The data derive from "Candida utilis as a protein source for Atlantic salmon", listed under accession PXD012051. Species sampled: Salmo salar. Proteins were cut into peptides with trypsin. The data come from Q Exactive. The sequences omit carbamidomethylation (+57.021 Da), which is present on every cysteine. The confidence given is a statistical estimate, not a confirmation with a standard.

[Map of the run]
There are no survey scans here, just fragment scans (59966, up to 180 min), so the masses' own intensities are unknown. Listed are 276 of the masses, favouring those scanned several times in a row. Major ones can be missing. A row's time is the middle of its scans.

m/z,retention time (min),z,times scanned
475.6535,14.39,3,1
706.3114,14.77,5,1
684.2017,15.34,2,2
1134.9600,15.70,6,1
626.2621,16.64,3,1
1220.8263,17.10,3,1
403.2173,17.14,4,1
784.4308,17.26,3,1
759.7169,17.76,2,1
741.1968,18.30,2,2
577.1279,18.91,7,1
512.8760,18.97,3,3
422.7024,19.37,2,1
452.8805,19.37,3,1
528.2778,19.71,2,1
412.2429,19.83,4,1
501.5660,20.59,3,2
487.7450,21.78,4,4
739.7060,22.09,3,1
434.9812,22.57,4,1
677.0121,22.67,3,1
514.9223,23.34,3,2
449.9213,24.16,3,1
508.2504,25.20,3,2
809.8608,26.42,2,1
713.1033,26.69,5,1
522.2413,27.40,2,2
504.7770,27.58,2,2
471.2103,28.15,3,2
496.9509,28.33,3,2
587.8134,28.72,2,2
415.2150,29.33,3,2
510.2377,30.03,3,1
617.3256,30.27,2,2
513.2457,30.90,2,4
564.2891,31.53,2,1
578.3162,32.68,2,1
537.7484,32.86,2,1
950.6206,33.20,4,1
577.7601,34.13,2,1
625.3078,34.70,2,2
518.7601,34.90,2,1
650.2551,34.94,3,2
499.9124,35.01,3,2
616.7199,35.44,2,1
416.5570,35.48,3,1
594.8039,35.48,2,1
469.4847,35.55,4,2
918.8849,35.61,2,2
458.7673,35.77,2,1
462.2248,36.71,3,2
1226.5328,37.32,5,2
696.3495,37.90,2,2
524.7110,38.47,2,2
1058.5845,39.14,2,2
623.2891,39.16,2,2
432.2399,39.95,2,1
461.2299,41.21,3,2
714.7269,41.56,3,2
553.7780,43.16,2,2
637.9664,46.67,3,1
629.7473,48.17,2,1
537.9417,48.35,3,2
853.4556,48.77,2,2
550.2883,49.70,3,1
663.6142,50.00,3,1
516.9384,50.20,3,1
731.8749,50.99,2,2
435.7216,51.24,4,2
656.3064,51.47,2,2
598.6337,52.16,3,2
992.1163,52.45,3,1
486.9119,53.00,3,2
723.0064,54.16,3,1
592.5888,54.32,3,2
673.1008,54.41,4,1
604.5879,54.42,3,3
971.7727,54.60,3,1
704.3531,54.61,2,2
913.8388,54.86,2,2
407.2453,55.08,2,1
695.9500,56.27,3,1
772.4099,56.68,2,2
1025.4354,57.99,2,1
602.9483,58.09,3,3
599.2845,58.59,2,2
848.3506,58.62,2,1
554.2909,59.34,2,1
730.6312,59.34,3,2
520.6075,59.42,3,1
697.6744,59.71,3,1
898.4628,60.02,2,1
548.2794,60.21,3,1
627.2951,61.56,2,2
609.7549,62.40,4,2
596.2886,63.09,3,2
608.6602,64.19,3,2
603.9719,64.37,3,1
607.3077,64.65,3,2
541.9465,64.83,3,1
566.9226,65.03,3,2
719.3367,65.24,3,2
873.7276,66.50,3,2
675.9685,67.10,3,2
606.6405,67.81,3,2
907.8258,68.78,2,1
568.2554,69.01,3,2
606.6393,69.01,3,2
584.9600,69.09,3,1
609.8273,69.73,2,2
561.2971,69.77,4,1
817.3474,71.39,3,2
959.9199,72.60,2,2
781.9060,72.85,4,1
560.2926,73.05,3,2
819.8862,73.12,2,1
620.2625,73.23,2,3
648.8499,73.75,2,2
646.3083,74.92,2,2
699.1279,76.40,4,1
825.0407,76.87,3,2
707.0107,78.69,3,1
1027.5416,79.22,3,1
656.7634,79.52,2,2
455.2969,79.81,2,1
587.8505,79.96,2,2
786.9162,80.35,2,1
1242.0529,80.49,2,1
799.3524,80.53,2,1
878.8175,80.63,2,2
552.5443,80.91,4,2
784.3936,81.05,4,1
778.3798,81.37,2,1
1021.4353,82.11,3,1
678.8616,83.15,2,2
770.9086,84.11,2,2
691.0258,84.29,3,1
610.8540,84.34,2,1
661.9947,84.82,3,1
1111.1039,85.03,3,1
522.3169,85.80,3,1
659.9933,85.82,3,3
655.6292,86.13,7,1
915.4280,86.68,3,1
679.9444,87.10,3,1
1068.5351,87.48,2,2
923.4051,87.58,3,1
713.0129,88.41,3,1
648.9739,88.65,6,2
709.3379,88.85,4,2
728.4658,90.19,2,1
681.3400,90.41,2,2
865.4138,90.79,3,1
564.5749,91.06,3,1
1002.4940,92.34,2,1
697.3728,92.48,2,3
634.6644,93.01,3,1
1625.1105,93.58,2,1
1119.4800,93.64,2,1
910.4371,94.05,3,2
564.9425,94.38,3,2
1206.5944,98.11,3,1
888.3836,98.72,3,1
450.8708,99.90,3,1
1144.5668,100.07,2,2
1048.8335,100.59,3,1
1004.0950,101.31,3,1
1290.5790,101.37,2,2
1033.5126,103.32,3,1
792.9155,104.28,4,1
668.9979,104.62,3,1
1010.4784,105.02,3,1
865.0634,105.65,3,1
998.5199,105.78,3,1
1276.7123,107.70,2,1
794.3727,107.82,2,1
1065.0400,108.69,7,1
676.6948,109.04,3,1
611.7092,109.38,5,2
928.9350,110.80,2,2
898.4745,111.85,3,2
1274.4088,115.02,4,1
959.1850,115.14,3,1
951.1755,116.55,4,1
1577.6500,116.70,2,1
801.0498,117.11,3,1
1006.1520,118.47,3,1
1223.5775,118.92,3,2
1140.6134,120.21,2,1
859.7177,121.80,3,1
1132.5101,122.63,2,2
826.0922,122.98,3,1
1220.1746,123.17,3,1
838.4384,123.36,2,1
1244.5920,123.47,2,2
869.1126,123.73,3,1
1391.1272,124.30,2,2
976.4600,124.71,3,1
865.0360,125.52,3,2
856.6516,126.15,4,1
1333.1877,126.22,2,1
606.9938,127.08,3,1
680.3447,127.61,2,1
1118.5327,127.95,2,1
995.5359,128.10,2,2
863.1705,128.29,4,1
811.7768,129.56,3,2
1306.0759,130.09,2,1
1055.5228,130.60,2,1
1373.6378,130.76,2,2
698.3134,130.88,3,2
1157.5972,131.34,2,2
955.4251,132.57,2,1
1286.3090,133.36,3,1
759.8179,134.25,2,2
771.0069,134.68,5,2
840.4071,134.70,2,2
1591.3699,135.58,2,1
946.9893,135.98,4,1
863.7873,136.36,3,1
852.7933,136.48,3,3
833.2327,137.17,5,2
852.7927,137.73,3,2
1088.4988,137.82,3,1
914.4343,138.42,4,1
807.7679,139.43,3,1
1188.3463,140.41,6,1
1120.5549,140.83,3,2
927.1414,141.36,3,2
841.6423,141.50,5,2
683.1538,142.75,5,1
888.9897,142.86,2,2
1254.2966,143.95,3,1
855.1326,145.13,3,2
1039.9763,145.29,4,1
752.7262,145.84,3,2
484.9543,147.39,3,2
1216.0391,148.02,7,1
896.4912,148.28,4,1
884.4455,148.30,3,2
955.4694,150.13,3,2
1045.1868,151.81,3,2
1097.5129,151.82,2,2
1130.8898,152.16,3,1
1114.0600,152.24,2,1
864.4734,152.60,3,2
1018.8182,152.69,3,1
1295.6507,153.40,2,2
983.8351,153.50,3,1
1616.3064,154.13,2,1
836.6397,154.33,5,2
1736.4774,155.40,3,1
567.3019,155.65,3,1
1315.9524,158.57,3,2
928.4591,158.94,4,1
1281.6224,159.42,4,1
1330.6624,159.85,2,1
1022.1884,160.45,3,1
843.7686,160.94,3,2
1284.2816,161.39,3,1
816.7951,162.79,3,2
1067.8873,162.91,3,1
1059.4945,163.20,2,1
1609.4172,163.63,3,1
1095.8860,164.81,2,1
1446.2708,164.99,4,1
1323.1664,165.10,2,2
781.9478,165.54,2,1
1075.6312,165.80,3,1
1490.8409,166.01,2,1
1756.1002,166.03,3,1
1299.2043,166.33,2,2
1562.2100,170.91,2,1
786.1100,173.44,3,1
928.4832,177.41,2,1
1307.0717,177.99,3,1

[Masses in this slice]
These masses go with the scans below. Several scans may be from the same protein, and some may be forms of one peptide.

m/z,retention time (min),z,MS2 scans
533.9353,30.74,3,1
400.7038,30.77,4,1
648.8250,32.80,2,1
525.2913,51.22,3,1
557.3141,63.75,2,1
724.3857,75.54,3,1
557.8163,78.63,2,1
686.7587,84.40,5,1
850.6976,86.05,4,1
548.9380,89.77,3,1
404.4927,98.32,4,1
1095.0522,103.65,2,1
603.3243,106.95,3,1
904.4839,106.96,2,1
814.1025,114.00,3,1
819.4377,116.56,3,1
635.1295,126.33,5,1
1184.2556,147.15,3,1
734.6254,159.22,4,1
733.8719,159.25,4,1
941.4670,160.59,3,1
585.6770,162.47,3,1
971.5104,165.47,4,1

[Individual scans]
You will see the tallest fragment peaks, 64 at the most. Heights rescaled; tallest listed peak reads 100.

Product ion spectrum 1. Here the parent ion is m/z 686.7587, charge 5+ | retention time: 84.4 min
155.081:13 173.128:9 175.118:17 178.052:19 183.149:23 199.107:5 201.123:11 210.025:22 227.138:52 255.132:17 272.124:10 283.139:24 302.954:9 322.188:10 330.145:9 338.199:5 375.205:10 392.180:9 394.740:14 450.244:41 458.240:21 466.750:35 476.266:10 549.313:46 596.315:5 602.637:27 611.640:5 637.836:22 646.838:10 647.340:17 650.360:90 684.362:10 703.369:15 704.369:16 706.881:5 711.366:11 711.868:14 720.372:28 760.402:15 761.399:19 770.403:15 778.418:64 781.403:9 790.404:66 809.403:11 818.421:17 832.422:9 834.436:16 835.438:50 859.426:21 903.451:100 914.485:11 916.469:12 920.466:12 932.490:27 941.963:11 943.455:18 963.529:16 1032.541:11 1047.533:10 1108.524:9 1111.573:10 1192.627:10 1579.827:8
Peaks accounted for: 175.118 -> y1+ +R | 322.188 -> y2+ +F | 450.244 -> y3+ +Q | 549.313 -> y4+ +V | 650.360 -> y5+ +T | 778.418 -> y6+ +Q | 835.438 -> y7+ +G | 932.490 -> y8+ +P | 466.750 -> y8++ | 375.205 -> b3+ +KVM[Oxidation] | 963.529 -> b8+ | 596.315 -> b10++ +PM | 646.838 -> b11++ +T | 720.372 -> b12++ +F | 941.963 -> b16++ | 703.369 -> b18+++ +KP | 1192.627 -> b20++ +IY | 760.402 -> y6-H2O+ | 818.421 -> y7-NH3+ | 914.485 -> y8-H2O+ | 458.240 -> y8-NH3++ | 637.836 -> b11-H2O++ | 711.366 -> b12-H2O++ | 155.081 -> internal PG | 173.128 -> internal TV-CO | 201.123 -> internal TV | 283.139 -> internal PGQ | 330.145 -> internal PMT | 711.868 -> b12-H2O++ isotope
Plausible peptides:
  KVM[Oxidation]IKPYSPMTFVQTDKPIYNPGQTVQFR 0.98

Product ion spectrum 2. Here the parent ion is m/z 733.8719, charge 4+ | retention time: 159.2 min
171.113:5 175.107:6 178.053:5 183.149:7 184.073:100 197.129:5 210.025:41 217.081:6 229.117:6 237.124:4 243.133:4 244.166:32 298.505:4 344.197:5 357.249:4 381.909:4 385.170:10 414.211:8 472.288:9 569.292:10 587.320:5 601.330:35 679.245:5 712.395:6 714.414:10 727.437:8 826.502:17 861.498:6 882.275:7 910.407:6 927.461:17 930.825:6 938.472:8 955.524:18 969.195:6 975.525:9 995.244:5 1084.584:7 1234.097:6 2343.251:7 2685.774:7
Peaks accounted for: 244.166 -> y2+ +PK | 357.249 -> y3+ +L | 727.437 -> y6+ +ELQ | 826.502 -> y7+ +V | 1084.584 -> y9+ +EE | 217.081 -> b2+ +TD
Plausible peptides:
  TDTYNWLLCPTGEALIEEVELQLPK 0.90

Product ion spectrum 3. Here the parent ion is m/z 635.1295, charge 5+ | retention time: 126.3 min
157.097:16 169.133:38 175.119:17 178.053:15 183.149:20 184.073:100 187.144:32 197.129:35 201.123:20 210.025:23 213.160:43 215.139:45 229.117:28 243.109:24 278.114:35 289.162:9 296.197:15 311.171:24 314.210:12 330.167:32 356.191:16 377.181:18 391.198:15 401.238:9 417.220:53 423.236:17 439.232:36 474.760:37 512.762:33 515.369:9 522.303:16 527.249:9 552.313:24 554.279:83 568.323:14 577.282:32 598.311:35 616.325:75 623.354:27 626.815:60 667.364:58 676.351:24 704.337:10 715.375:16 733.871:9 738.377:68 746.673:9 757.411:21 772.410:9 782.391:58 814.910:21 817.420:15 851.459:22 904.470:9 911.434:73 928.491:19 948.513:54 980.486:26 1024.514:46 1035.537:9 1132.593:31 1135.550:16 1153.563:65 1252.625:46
Peaks accounted for: 175.119 -> y1+ +R | 289.162 -> y2+ +N | 417.220 -> y3+ +Q | 554.279 -> y4+ +H | 667.364 -> y5+ +I | 782.391 -> y6+ +D | 911.434 -> y7+ +E | 1024.514 -> y8+ +L | 512.762 -> y8++ | 1153.563 -> y9+ +E | 577.282 -> y9++ | 1252.625 -> y10+ +V | 626.815 -> y10++ | 676.351 -> y11++ +V | 814.910 -> y13++ +YN | 213.160 -> b2+ +VI | 314.210 -> b3+ +T | 757.411 -> b7+ | 904.470 -> b8+ +F | 1135.550 -> y9-H2O+ | 296.197 -> b3-H2O+ | 169.133 -> internal PV-CO | 187.144 -> internal IT-CO | 197.129 -> internal PV | 201.123 -> internal LD-CO | 215.139 -> internal IT | 229.117 -> internal LD | 243.109 -> internal NQ | 278.114 -> internal YN | 311.171 -> internal PVN | 330.167 -> internal TLD | 356.191 -> internal NQL | 377.181 -> internal YNV | 391.198 -> internal LYN | 439.232 -> internal PVNQ | 552.313 -> internal PVNQL | 715.375 -> internal PVNQLY
Plausible peptides:
  VITLDTNFSPVNQLYNVVELEDIHQNR as its M+1 isotope 0.95

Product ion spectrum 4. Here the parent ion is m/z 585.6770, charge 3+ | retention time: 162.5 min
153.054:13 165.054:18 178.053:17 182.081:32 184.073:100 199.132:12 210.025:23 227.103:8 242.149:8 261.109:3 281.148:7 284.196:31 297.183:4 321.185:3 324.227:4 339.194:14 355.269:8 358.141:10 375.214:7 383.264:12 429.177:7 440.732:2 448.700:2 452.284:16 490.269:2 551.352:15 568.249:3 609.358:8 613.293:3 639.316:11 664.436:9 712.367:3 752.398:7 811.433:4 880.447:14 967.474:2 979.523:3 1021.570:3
Peaks accounted for: 182.081 -> y1+ +Y | 281.148 -> y2+ +V | 284.196 -> b3+ +LAV | 383.264 -> b4+ +V | 609.358 -> b6+ +PE | 811.433 -> b8+ +MA | 1021.570 -> b10+ +PL | 355.269 -> a4+ | 324.227 -> internal PLL | 358.141 -> internal PEM | 429.177 -> internal PEMA | 452.284 -> internal PLLQ | 551.352 -> internal PLLQV | 639.316 -> internal PEMAPL | 664.436 -> internal PLLQVL
Plausible peptides:
  LAVVPEMAPLLQVLVY 0.90

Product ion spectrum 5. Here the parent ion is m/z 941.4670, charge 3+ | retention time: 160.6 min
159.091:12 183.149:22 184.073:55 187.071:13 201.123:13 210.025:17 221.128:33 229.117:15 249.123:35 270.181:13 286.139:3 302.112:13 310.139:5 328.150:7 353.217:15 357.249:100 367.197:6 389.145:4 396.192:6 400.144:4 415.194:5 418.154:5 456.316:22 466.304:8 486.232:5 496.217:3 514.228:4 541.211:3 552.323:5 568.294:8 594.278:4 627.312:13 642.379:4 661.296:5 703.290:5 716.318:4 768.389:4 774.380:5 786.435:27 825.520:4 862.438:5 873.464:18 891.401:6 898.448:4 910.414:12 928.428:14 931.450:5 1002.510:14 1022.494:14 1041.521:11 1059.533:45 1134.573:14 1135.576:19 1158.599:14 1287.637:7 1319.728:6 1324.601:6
Peaks accounted for: 357.249 -> y3+ +PLK | 456.316 -> y4+ +V | 642.379 -> y6+ +AD | 786.435 -> y8+ +GS | 873.464 -> y9+ +S | 1002.510 -> y10+ +E | 1059.533 -> y11+ +G | 1158.599 -> y12+ +V | 1287.637 -> y13+ +E | 249.123 -> b2+ +TF | 396.192 -> b3+ +F | 1022.494 -> b8+ | 1041.521 -> y11-H2O+ | 891.401 -> b7-H2O+ | 221.128 -> a2+ | 187.071 -> internal GE | 201.123 -> internal DL-CO | 229.117 -> internal DL | 286.139 -> internal EVG | 302.112 -> internal WD | 310.139 -> internal PET-H2O | 328.150 -> internal PET | 415.194 -> internal IWD | 514.228 -> internal PETW | 627.312 -> internal PETWI | 159.091 -> imm(W)
Plausible peptides:
  TFFPETWIWDLVEVGESGSADVPLK 0.99

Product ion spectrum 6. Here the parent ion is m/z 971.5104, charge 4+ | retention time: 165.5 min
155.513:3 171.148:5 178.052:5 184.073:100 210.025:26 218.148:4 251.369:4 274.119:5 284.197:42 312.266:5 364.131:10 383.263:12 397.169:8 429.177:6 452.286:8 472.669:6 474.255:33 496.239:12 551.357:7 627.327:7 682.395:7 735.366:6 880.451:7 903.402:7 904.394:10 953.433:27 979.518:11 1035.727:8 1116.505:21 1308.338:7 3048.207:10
Peaks accounted for: 474.255 -> y4+ | 735.366 -> y6+ +NF | 953.433 -> y8+ +SM | 1116.505 -> y9+ +Y | 284.197 -> b3+ +LAV | 383.263 -> b4+ +V | 429.177 -> internal PEMA | 452.286 -> internal PLLQ | 551.357 -> internal PLLQV
Plausible peptides:
  LAVVPEMAPLLQVLVYSMLPSETVIAYSMNFPTEK as its M+2 isotope 0.55

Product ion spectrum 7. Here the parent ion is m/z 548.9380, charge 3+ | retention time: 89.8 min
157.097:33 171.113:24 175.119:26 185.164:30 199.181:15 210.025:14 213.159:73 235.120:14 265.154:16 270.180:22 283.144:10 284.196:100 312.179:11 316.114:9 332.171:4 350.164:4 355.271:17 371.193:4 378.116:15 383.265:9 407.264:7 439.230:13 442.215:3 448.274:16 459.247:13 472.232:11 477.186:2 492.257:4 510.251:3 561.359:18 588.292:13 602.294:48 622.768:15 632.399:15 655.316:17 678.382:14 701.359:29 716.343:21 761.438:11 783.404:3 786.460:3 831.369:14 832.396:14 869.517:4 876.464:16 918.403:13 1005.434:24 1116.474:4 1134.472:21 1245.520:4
Peaks accounted for: 175.119 -> y1+ +R | 312.179 -> y2+ +H | 459.247 -> y3+ +F | 588.292 -> y4+ +E | 716.343 -> y5+ +Q | 831.369 -> y6+ +D | 918.403 -> y7+ +S | 1005.434 -> y8+ +S | 1134.472 -> y9+ +E | 157.097 -> b1+ +[Carbamyl]-I | 270.180 -> b2+ +L | 383.265 -> b3+ +L | 442.215 -> y3-NH3+ | 350.164 -> y5-NH3++ | 1116.474 -> y9-H2O+ | 1245.520 -> y10-NH3+ | 622.768 -> y10-H2O++ | 355.271 -> a3+ | 371.193 -> internal LQE
Plausible peptides:
  [Carbamyl]-ILLQESSDQEFHR 0.90

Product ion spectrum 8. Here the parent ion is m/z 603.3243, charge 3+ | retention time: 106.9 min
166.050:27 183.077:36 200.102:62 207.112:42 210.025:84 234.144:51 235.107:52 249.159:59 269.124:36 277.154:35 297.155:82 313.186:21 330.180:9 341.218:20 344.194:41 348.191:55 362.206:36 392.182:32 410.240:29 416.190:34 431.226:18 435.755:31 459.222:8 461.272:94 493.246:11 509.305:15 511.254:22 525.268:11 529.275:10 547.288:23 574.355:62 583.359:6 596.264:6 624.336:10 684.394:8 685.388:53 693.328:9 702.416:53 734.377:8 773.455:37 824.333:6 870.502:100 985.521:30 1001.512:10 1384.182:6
Peaks accounted for: 234.144 -> y2+ +SK | 362.206 -> y3+ +Q | 461.272 -> y4+ +V | 574.355 -> y5+ +I | 702.416 -> y6+ +Q | 773.455 -> y7+ +A | 870.502 -> y8+ +P | 435.755 -> y8++ | 985.521 -> y9+ +D | 200.102 -> b2+ +AQ | 547.288 -> b5+ +SFI | 344.194 -> y3-H2O+ | 685.388 -> y6-NH3+ | 183.077 -> b2-NH3+ | 269.124 -> b3-H2O+ | 416.190 -> b4-H2O+ | 529.275 -> b5-H2O+ | 693.328 -> b6-NH3+ | 207.112 -> internal SF-CO | 235.107 -> internal SF | 249.159 -> internal IY-CO | 277.154 -> internal IY | 297.155 -> internal PAQ | 313.186 -> internal AQI | 330.180 -> internal SFI-H2O | 341.218 -> internal QIV | 348.191 -> internal SFI | 392.182 -> internal YID | 410.240 -> internal PAQI | 509.305 -> internal PAQIV | 511.254 -> internal SFIY
Plausible peptides:
  AQSFIYIDPAQIVQSK 0.99

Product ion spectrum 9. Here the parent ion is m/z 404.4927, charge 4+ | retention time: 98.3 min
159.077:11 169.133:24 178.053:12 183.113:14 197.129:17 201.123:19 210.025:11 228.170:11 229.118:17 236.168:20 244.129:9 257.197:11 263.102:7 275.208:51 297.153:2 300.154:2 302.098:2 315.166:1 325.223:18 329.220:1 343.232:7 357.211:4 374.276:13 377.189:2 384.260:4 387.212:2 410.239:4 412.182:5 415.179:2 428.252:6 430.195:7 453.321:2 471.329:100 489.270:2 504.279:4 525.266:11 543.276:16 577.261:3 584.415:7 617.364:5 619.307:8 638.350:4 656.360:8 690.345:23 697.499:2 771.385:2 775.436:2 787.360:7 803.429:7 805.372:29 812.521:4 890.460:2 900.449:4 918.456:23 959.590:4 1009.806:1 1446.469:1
Peaks accounted for: 275.208 -> y2+ +KK | 374.276 -> y3+ +V | 471.329 -> y4+ +P | 236.168 -> y4++ | 584.415 -> y5+ +L | 697.499 -> y6+ +L | 812.521 -> y7+ +D | 959.590 -> y8+ +F | 229.118 -> b2+ +LD | 300.154 -> b3+ +A | 415.179 -> b4+ +D | 543.276 -> b5+ +K | 656.360 -> b6+ +I | 803.429 -> b7+ +F | 918.456 -> b8+ +D | 257.197 -> y2-H2O+ | 453.321 -> y4-H2O+ | 525.266 -> b5-H2O+ | 638.350 -> b6-H2O+ | 900.449 -> b8-H2O+ | 201.123 -> a2+ | 775.436 -> a7+ | 890.460 -> a8+ | 169.133 -> internal PV-CO | 197.129 -> internal PV | 228.170 -> internal VK | 244.129 -> internal DK | 263.102 -> internal FD | 302.098 -> internal DAD | 315.166 -> internal ADK | 325.223 -> internal PVK | 357.211 -> internal DKI | 428.252 -> internal ADKI | 430.195 -> internal DADK | 489.270 -> internal IFDL | 504.279 -> internal DKIF
Plausible peptides:
  LDADKIFDLLPVKK 0.99

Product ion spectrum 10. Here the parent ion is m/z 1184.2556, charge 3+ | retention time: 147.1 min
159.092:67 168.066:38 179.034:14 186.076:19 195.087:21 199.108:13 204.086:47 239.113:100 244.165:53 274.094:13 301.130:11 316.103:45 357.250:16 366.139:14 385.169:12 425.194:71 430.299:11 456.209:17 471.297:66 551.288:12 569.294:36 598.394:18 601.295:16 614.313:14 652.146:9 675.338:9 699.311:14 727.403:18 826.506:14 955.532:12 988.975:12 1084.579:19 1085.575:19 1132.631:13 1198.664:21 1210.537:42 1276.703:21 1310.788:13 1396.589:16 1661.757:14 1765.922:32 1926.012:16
Peaks accounted for: 244.165 -> y2+ +PK | 357.250 -> y3+ +L | 598.394 -> y5+ +LQ | 826.506 -> y7+ +VE | 955.532 -> y8+ +E | 1084.579 -> y9+ +E | 1926.012 -> y17+ | 1210.537 -> b11+ | 1396.589 -> b12+ +W | 385.169 -> internal PTGE | 456.209 -> internal PTGEA | 569.294 -> internal PTGEAL | 159.092 -> imm(W) | 1085.575 -> y9+ isotope
Plausible peptides:
  AEGTEKTDTYNWLLCPTGEALIEEVELQLPK as its M+3 isotope 0.90

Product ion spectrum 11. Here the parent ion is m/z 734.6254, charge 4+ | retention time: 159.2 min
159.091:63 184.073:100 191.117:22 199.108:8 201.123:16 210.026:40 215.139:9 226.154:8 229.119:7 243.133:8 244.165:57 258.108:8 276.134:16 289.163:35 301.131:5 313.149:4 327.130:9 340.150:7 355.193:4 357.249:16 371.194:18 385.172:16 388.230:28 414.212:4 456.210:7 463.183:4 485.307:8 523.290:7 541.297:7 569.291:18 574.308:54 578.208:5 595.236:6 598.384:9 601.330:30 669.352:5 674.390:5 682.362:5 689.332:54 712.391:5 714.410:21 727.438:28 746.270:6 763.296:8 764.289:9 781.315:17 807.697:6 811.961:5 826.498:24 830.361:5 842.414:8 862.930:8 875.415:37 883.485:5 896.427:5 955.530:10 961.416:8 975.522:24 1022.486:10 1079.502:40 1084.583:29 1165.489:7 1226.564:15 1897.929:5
Peaks accounted for: 244.165 -> y2+ +PK | 357.249 -> y3+ +L | 485.307 -> y4+ +Q | 598.384 -> y5+ +L | 727.438 -> y6+ +E | 826.498 -> y7+ +V | 955.530 -> y8+ +E | 1084.583 -> y9+ +E | 883.485 -> y16++ | 595.236 -> b5+ | 781.315 -> b6+ +W | 226.154 -> y2-H2O+ | 463.183 -> b4-H2O+ | 578.208 -> b5-NH3+ | 763.296 -> b6-H2O+ | 764.289 -> b6-NH3+ | 258.108 -> internal GEA | 371.194 -> internal ELQ | 385.172 -> internal PTGE | 414.212 -> internal NWL | 456.210 -> internal PTGEA | 569.291 -> internal PTGEAL | 159.091 -> imm(W)
Plausible peptides:
  TDTYNWLLCPTGEALIEEVELQLPK as its M+3 isotope 0.90

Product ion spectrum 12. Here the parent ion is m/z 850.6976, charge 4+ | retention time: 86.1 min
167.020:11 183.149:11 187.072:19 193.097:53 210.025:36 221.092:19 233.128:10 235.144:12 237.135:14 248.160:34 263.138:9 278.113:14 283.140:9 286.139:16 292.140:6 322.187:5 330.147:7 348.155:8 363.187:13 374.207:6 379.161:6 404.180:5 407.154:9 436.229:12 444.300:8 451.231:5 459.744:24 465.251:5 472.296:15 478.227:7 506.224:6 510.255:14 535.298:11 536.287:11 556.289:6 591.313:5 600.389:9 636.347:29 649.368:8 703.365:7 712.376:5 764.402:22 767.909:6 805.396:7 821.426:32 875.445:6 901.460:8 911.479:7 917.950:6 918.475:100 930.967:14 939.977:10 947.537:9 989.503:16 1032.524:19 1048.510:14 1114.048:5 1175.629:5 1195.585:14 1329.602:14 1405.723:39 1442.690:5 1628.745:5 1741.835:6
Peaks accounted for: 322.187 -> y2+ +FR | 436.229 -> y3+ +N | 535.298 -> y4+ +V | 636.347 -> y5+ +T | 764.402 -> y6+ +Q | 821.426 -> y7+ +G | 918.475 -> y8+ +P | 459.744 -> y8++ | 1032.524 -> y9+ +N | 1195.585 -> y10+ +Y | 1405.723 -> y12+ +PI | 703.365 -> y12++ | 875.445 -> y15++ +TDK | 472.296 -> b4+ | 600.389 -> b5+ +K | 947.537 -> b8+ +PYS | 1175.629 -> b10+ +PM | 712.376 -> b12++ +TF | 901.460 -> y8-NH3+ | 451.231 -> y8-NH3++ | 930.967 -> y16-NH3++ | 989.503 -> b17-NH3++ | 444.300 -> a4+ | 278.113 -> internal YN | 283.140 -> internal PGQ | 330.147 -> internal PMT | 348.155 -> internal PYS | 374.207 -> internal PIY
Plausible peptides:
  KVMIKPYSPMTFVQTDKPIYNPGQTVNFR 0.99

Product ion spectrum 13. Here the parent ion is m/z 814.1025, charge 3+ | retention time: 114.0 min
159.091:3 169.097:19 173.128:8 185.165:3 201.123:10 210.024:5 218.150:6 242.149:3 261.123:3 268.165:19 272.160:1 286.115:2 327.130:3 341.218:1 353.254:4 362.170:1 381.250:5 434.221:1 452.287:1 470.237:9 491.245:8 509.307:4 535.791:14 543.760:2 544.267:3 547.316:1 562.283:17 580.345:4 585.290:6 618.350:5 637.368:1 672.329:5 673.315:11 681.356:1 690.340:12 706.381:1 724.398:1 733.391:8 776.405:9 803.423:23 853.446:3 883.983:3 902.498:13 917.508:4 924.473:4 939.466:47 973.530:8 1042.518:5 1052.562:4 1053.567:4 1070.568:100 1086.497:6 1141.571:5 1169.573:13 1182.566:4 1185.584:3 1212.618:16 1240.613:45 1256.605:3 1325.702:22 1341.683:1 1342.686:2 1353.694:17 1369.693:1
Peaks accounted for: 218.150 -> y2+ +AK | 434.221 -> y4+ +SE | 491.245 -> y5+ +G | 562.283 -> y6+ +A | 690.340 -> y7+ +Q | 803.423 -> y8+ +I | 902.498 -> y9+ +V | 973.530 -> y10+ +A | 1070.568 -> y11+ +P | 535.791 -> y11++ | 544.267 -> b9++ | 201.123 -> y2-NH3+ | 672.329 -> y7-H2O+ | 673.315 -> y7-NH3+ | 1052.562 -> y11-H2O+ | 1053.567 -> y11-NH3+ | 327.130 -> b3-NH3+ | 776.405 -> b7-NH3+ | 939.466 -> b8-NH3+ | 470.237 -> b8-NH3++ | 1169.573 -> b10-NH3+ | 585.290 -> b10-NH3++ | 1240.613 -> b11-NH3+ | 1353.694 -> b12-NH3+ | 169.097 -> internal PA | 242.149 -> internal IQ | 268.165 -> internal PAV | 341.218 -> internal VIQ | 381.250 -> internal VAIP | 509.307 -> internal PAVIQ | 580.345 -> internal PAVIQA
Plausible peptides:
  QNTPRPVYMVAIPAVIQAGSEAK 0.90

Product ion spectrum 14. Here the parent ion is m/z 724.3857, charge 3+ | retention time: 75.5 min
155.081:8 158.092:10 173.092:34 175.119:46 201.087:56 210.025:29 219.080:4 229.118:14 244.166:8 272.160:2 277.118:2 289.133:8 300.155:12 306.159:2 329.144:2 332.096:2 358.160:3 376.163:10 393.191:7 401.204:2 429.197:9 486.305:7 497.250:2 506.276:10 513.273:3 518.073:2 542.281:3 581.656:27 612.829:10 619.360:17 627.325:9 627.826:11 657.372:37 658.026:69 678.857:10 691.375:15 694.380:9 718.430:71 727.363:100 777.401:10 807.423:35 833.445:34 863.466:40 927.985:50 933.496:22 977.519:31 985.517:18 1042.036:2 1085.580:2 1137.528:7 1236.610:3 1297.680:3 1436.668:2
Peaks accounted for: 175.119 -> y1+ +R | 306.159 -> y2+ +M | 393.191 -> y3+ +S | 506.276 -> y4+ +I | 619.360 -> y5+ +L | 718.430 -> y6+ +V | 657.372 -> y11++ | 201.087 -> b2+ +AE | 300.155 -> b3+ +V | 429.197 -> b4+ +E | 542.281 -> b5+ +L | 612.829 -> b10++ | 727.363 -> b12++ +ND | 933.496 -> b16++ | 158.092 -> y1-NH3+ | 289.133 -> y2-NH3+ | 376.163 -> y3-NH3+ | 1085.580 -> y9-H2O+ | 863.466 -> y14-NH3++ | 927.985 -> y15-NH3++ | 977.519 -> y16-NH3++ | 1042.036 -> y17-NH3++ | 173.092 -> a2+ | 272.160 -> a3+ | 401.204 -> a4+ | 219.080 -> internal SM | 229.118 -> internal EV | 329.144 -> internal NDV | 358.160 -> internal EVE
Plausible peptides:
  AEVELCRPLRNDVLISMR 0.99

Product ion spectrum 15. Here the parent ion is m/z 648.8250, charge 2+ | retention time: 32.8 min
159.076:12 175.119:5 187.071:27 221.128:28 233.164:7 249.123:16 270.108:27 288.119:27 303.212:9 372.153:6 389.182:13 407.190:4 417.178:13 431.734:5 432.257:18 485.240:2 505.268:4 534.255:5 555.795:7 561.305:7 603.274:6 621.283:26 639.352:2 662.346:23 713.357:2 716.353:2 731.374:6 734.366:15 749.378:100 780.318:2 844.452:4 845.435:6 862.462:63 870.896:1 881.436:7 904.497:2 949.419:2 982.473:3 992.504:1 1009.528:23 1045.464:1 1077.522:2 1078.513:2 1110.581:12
Peaks accounted for: 303.212 -> y2+ +RK | 432.257 -> y3+ +E | 662.346 -> y5+ +TE | 749.378 -> y6+ +S | 862.462 -> y7+ +L | 431.734 -> y7++ | 1009.528 -> y8+ +F | 505.268 -> y8++ | 1110.581 -> y9+ +T | 555.795 -> y9++ | 187.071 -> b2+ +GE | 288.119 -> b3+ +T | 731.374 -> y6-H2O+ | 844.452 -> y7-H2O+ | 845.435 -> y7-NH3+ | 992.504 -> y8-NH3+ | 270.108 -> b3-H2O+ | 417.178 -> b4-H2O+ | 159.076 -> a2+ | 221.128 -> internal TF-CO | 249.123 -> internal TF
Plausible peptides:
  GETFLSTEERK 0.99

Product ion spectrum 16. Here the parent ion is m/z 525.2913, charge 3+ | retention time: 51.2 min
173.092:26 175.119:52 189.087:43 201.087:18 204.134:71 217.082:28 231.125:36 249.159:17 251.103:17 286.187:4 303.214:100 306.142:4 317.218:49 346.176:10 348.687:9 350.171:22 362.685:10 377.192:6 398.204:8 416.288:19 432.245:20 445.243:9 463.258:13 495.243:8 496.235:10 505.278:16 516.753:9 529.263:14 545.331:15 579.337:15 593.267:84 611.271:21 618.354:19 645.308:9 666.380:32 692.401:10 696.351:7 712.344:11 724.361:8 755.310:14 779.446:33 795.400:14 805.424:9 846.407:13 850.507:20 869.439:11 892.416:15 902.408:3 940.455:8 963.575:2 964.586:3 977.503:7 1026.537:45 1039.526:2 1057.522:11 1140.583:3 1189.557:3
Peaks accounted for: 204.134 -> y2+ +GK | 317.218 -> y3+ +I | 416.288 -> y4+ +V | 666.380 -> y6+ +SY | 850.507 -> y8+ +AL | 217.082 -> b2+ +SE | 611.271 -> b5+ +EKH | 306.142 -> b5++ | 724.361 -> b6+ +I | 362.685 -> b6++ | 795.400 -> b7+ +A | 398.204 -> b7++ | 593.267 -> b5-H2O+ | 977.503 -> b9-H2O+ | 189.087 -> a2+ | 350.171 -> internal SYV | 463.258 -> internal LSYV
Plausible peptides:
  SEEKHIALSYVIGK 0.99

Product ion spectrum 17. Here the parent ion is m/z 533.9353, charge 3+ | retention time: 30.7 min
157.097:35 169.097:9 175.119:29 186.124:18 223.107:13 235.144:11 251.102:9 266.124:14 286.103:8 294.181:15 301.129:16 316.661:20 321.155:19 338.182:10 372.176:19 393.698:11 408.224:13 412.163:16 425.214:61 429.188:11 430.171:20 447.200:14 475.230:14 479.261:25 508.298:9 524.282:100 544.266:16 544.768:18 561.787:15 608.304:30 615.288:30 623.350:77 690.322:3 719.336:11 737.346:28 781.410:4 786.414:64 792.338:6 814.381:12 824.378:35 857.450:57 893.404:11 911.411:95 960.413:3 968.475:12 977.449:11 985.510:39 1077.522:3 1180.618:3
Peaks accounted for: 175.119 -> y1+ +R | 338.182 -> y2+ +Y | 425.214 -> y3+ +S | 524.282 -> y4+ +V | 623.350 -> y5+ +V | 786.414 -> y6+ +Y | 857.450 -> y7+ +A | 985.510 -> y8+ +Q | 561.787 -> y9++ +H | 186.124 -> b2+ +GK | 615.288 -> b5+ +EYH | 372.176 -> b6++ +Q | 814.381 -> b7+ +A | 977.449 -> b8+ +Y | 321.155 -> y2-NH3+ | 968.475 -> y8-NH3+ | 169.097 -> b2-NH3+ | 960.413 -> b8-NH3+ | 223.107 -> internal SY-CO | 251.102 -> internal SY | 266.124 -> internal HQ | 301.129 -> internal YH | 412.163 -> internal EYH-H2O | 429.188 -> internal YHQ | 430.171 -> internal EYH
Plausible peptides:
  GKEYHQAYVVSYR 0.99
Probable second peptide in the scan: GVSSEEANFK, 2+, precursor 534.25. Ions: 157.097 -> b2+ | 294.181 -> y2+ | 408.224 -> y3+ | 479.261 -> y4+ | 608.304 -> y5+ | 737.346 -> y6+ | 824.378 -> y7+ | 911.411 -> y8+

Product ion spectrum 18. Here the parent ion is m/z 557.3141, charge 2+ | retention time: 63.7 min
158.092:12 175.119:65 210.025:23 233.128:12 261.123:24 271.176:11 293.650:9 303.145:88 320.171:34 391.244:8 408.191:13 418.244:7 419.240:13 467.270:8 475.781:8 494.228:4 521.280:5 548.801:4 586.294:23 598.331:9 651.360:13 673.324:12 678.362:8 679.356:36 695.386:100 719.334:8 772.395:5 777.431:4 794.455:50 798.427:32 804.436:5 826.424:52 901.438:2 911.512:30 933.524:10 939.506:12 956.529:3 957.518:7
Peaks accounted for: 175.119 -> y1+ +R | 598.331 -> y4+ +YFI | 695.386 -> y5+ +P | 794.455 -> y6+ +V | 475.781 -> y7++ +R | 320.171 -> b2+ +YR | 419.240 -> b3+ +V | 679.356 -> b5+ +PY | 826.424 -> b6+ +F | 939.506 -> b7+ +I | 158.092 -> y1-NH3+ | 271.176 -> y2-NH3+ | 418.244 -> y3-NH3+ | 678.362 -> y5-NH3+ | 777.431 -> y6-NH3+ | 933.524 -> y7-NH3+ | 467.270 -> y7-NH3++ | 303.145 -> b2-NH3+ | 391.244 -> a3+ | 651.360 -> a5+ | 798.427 -> a6+ | 911.512 -> a7+ | 548.801 -> parent-NH3++ | 233.128 -> internal PY-CO | 261.123 -> internal PY | 408.191 -> internal PYF
Plausible peptides:
  YRVPYFIR 0.99

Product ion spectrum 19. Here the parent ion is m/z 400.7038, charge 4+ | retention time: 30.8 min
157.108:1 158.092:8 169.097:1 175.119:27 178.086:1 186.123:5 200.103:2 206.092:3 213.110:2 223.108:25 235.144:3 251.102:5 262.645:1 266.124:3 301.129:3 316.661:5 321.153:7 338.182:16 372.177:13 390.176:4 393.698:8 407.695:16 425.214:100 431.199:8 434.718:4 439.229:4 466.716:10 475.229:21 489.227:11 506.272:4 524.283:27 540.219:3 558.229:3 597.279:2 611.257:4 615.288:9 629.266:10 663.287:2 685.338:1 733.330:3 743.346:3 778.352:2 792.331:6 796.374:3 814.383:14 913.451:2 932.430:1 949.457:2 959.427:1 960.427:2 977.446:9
The same neutral mass as scan 17, in a different charge state and at about the same time. The peaks in common include that scan's b5+, b6++, b7+, b8+, y1+, y2+, y3+ and y4+.
Peaks accounted for: 175.119 -> y1+ +R | 338.182 -> y2+ +Y | 425.214 -> y3+ +S | 213.110 -> y3++ | 524.283 -> y4+ +V | 262.645 -> y4++ | 186.123 -> b2+ +GK | 615.288 -> b5+ +EYH | 743.346 -> b6+ +Q | 372.177 -> b6++ | 814.383 -> b7+ +A | 407.695 -> b7++ | 977.446 -> b8+ +Y | 489.227 -> b8++ | 157.108 -> y1-H2O+ | 158.092 -> y1-NH3+ | 321.153 -> y2-NH3+ | 506.272 -> y4-H2O+ | 169.097 -> b2-NH3+ | 597.279 -> b5-H2O+ | 796.374 -> b7-H2O+ | 959.427 -> b8-H2O+ | 960.427 -> b8-NH3+ | 949.457 -> a8+ | 200.103 -> internal QA | 223.108 -> internal SY-CO | 251.102 -> internal SY | 266.124 -> internal HQ | 301.129 -> internal YH | 558.229 -> internal EYHQ
Plausible peptides:
  GKEYHQAYVVSYR 0.99

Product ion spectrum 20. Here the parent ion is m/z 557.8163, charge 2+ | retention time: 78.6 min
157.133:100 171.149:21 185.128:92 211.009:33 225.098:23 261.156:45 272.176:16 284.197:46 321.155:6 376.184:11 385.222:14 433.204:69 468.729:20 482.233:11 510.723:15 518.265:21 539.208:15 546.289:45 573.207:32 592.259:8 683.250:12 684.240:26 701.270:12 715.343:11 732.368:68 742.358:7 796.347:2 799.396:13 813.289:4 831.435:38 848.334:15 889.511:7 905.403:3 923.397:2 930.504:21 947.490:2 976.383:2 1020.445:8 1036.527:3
Peaks accounted for: 261.156 -> y2+ +NK | 376.184 -> y3+ +D | 433.204 -> y4+ +G | 546.289 -> y5+ +I | 732.368 -> y6+ +W | 831.435 -> y7+ +V | 930.504 -> y8+ +V | 185.128 -> b2+ +AI | 284.197 -> b3+ +V | 715.343 -> y6-NH3+ | 157.133 -> a2+ | 385.222 -> internal VVW
Plausible peptides:
  AIVVWIGDNK 0.99

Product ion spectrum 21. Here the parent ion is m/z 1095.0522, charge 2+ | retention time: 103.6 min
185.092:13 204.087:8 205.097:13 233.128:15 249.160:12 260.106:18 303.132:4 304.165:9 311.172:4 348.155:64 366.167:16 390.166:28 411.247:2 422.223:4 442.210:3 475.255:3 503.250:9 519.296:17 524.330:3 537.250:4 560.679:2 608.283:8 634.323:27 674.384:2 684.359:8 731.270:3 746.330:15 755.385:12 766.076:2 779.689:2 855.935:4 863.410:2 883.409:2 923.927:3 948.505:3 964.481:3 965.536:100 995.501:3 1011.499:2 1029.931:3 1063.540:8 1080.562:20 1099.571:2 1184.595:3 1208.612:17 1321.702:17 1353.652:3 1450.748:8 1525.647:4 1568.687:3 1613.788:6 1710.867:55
Peaks accounted for: 411.247 -> y3+ +HVR | 524.330 -> y4+ +L | 684.359 -> y5+ +C | 965.536 -> y8+ +PIA | 1080.562 -> y9+ +D | 1208.612 -> y10+ +Q | 1321.702 -> y11+ +L | 1450.748 -> y12+ +E | 1710.867 -> y14+ +PY | 855.935 -> y14++ | 366.167 -> b3+ +TTY | 948.505 -> y8-NH3+ | 1063.540 -> y9-NH3+ | 185.092 -> b2-H2O+ | 348.155 -> b3-H2O+ | 390.166 -> internal PYE | 442.210 -> internal PIAC | 475.255 -> internal TYIP | 503.250 -> internal IPYE | 746.330 -> internal PYELQD
Plausible peptides:
  TTYIPYELQDPIACLHVR 0.99

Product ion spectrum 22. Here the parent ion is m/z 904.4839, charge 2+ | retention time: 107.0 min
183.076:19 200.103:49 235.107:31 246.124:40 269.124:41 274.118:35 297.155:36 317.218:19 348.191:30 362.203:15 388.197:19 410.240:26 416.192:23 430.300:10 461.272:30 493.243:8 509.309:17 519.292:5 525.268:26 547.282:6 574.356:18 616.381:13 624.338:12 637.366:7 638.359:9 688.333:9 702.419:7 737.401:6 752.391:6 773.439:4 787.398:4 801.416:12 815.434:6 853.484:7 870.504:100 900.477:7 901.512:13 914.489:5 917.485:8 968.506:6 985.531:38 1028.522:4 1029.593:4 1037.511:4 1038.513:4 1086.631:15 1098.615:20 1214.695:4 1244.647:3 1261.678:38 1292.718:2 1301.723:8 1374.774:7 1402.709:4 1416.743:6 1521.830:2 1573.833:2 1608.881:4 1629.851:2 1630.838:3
Same neutral mass as scan 8, at another charge and at about the same time. Recurring here: scan 8's b2+, b5+, y3+, y4+, y5+, y6+, y8+ and y9+.
Peaks accounted for: 362.203 -> y3+ +QSK | 461.272 -> y4+ +V | 574.356 -> y5+ +I | 702.419 -> y6+ +Q | 870.504 -> y8+ +PA | 985.531 -> y9+ +D | 1098.615 -> y10+ +I | 1261.678 -> y11+ +Y | 1374.774 -> y12+ +I | 1521.830 -> y13+ +F | 200.103 -> b2+ +AQ | 547.282 -> b5+ +SFI | 853.484 -> y8-NH3+ | 968.506 -> y9-NH3+ | 1244.647 -> y11-NH3+ | 183.076 -> b2-NH3+ | 269.124 -> b3-H2O+ | 416.192 -> b4-H2O+ | 519.292 -> a5+ | 235.107 -> internal SF | 297.155 -> internal PAQ | 348.191 -> internal SFI | 410.240 -> internal PAQI | 509.309 -> internal PAQIV | 637.366 -> internal PAQIVQ
Plausible peptides:
  AQSFIYIDPAQIVQSK 0.99
Probable second peptide in the scan: SWADYQEGFGGVDSQGKGEVWLGLK, 3+, precursor 905.10. Ions: 274.118 -> b2+ | 317.218 -> y3+ | 430.300 -> y4+ | 616.381 -> y5+ | 901.512 -> y8+ | 1086.631 -> y10+ | 1214.695 -> y11+ | 1301.723 -> y12+ | 1416.743 -> y13+ | 1629.851 -> y16+

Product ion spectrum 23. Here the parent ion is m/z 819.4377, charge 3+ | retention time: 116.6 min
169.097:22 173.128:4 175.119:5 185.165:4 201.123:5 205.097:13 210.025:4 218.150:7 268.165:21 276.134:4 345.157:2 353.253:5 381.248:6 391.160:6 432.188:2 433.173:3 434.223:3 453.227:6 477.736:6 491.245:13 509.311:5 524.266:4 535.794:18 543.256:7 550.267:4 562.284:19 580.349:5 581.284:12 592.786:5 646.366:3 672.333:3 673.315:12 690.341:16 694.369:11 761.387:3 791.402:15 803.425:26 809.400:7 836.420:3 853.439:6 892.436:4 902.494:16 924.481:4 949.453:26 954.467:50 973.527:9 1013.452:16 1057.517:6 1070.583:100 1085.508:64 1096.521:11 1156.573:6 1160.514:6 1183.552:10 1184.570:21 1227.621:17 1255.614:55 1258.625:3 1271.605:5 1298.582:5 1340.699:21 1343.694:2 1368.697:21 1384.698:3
Compared with scan 13, the neutral mass is about 16.01 Da heavier. Shared peaks include scan 13's y5+, y6+, y7+, y8+, y9+, y10+, y11+ and y11++.
Peaks accounted for: 218.150 -> y2+ +AK | 434.223 -> y4+ +SE | 491.245 -> y5+ +G | 562.284 -> y6+ +A | 690.341 -> y7+ +Q | 803.425 -> y8+ +I | 902.494 -> y9+ +V | 973.527 -> y10+ +A | 1070.583 -> y11+ +P | 535.794 -> y11++ | 694.369 -> b6+ | 201.123 -> y2-NH3+ | 672.333 -> y7-H2O+ | 673.315 -> y7-NH3+ | 1085.508 -> b9-H2O+ | 543.256 -> b9-H2O++ | 1255.614 -> b11-H2O+ | 1368.697 -> b12-H2O+ | 169.097 -> internal PA | 268.165 -> internal PAV | 381.248 -> internal VAIP | 509.311 -> internal PAVIQ | 580.349 -> internal PAVIQA
Plausible peptides:
  QNTPRPVYM[Oxidation]VAIPAVIQAGSEAK 0.85

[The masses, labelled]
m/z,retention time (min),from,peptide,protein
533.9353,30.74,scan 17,GKEYHQAYVVSYR,a variant or close relative of Alpha-2-macroglobulin isoform X2 (A0ABM3FAW6)
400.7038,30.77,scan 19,GKEYHQAYVVSYR,a variant or close relative of Alpha-2-macroglobulin isoform X2 (A0ABM3FAW6)
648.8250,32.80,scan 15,GETFLSTEERK,Alpha-2-macroglobulin isoform X2 (A0ABM3FAW6)
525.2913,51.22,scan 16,SEEKHIALSYVIGK,a variant or close relative of Alpha-2-macroglobulin isoform X2 (A0ABM3FAW6)
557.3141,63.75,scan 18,YRVPYFIR,a variant or close relative of Alpha-2-macroglobulin isoform X2 (A0ABM3FAW6)
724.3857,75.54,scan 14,AEVELCRPLRNDVLISMR,Alpha-2-macroglobulin isoform X2 (A0ABM3FAW6)
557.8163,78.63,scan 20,AIVVWIGDNK,Alpha-2-macroglobulin isoform X2 (A0ABM3FAW6)
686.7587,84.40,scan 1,KVM[Oxidation]IKPYSPMTFVQTDKPIYNPGQTVQFR,Alpha-2-macroglobulin isoform X2 (A0ABM3FAW6)
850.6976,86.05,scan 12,KVMIKPYSPMTFVQTDKPIYNPGQTVNFR,a variant or close relative of Alpha-2-macroglobulin isoform X2 (A0ABM3FAW6)
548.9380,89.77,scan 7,[Carbamyl]-ILLQESSDQEFHR,Alpha-2-macroglobulin isoform X2 (A0ABM3FAW6)
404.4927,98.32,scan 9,LDADKIFDLLPVKK,a variant or close relative of Alpha-2-macroglobulin isoform X2 (A0ABM3FAW6)
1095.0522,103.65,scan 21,TTYIPYELQDPIACLHVR,a variant or close relative of Alpha-2-macroglobulin isoform X2 (A0ABM3FAW6)
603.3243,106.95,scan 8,AQSFIYIDPAQIVQSK,a variant or close relative of Alpha-2-macroglobulin isoform X2 (A0ABM3FAW6)
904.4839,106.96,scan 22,AQSFIYIDPAQIVQSK,a variant or close relative of Alpha-2-macroglobulin isoform X2 (A0ABM3FAW6)
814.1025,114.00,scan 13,QNTPRPVYMVAIPAVIQAGSEAK,Alpha-2-macroglobulin isoform X2 (A0ABM3FAW6)
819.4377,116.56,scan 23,QNTPRPVYM[Oxidation]VAIPAVIQAGSEAK,Alpha-2-macroglobulin isoform X2 (A0ABM3FAW6)
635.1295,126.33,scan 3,VITLDTNFSPVNQLYNVVELEDIHQNR as its M+1 isotope,Alpha-2-macroglobulin isoform X2 (A0ABM3FAW6)
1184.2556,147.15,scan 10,AEGTEKTDTYNWLLCPTGEALIEEVELQLPK as its M+3 isotope,a variant or close relative of Alpha-2-macroglobulin isoform X2 (A0ABM3FAW6)
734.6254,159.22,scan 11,TDTYNWLLCPTGEALIEEVELQLPK as its M+3 isotope,a variant or close relative of Alpha-2-macroglobulin isoform X2 (A0ABM3FAW6)
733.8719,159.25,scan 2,TDTYNWLLCPTGEALIEEVELQLPK,a variant or close relative of Alpha-2-macroglobulin isoform X2 (A0ABM3FAW6)
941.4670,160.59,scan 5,TFFPETWIWDLVEVGESGSADVPLK,a variant or close relative of Alpha-2-macroglobulin isoform X2 (A0ABM3FAW6)
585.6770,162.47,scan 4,LAVVPEMAPLLQVLVY,a variant or close relative of Alpha-2-macroglobulin isoform X2 (A0ABM3FAW6)
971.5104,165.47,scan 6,LAVVPEMAPLLQVLVYSMLPSETVIAYSMNFPTEK as its M+2 isotope (uncertain),"a variant or close relative of Alpha-2-macroglobulin isoform X2 (A0ABM3FAW6), if the peptide is right"

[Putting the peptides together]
- Scans 1, 2, 3, 4, 5, 7, 8, 9, 10, 11, 12, 13, 14, 15, 16, 17, 18, 19, 20, 21, 22 and 23: 18 peptides of Alpha-2-macroglobulin isoform X2 (LOC106612536, A0ABM3FAW6) or of its close relatives. Scan 6 may belong here too.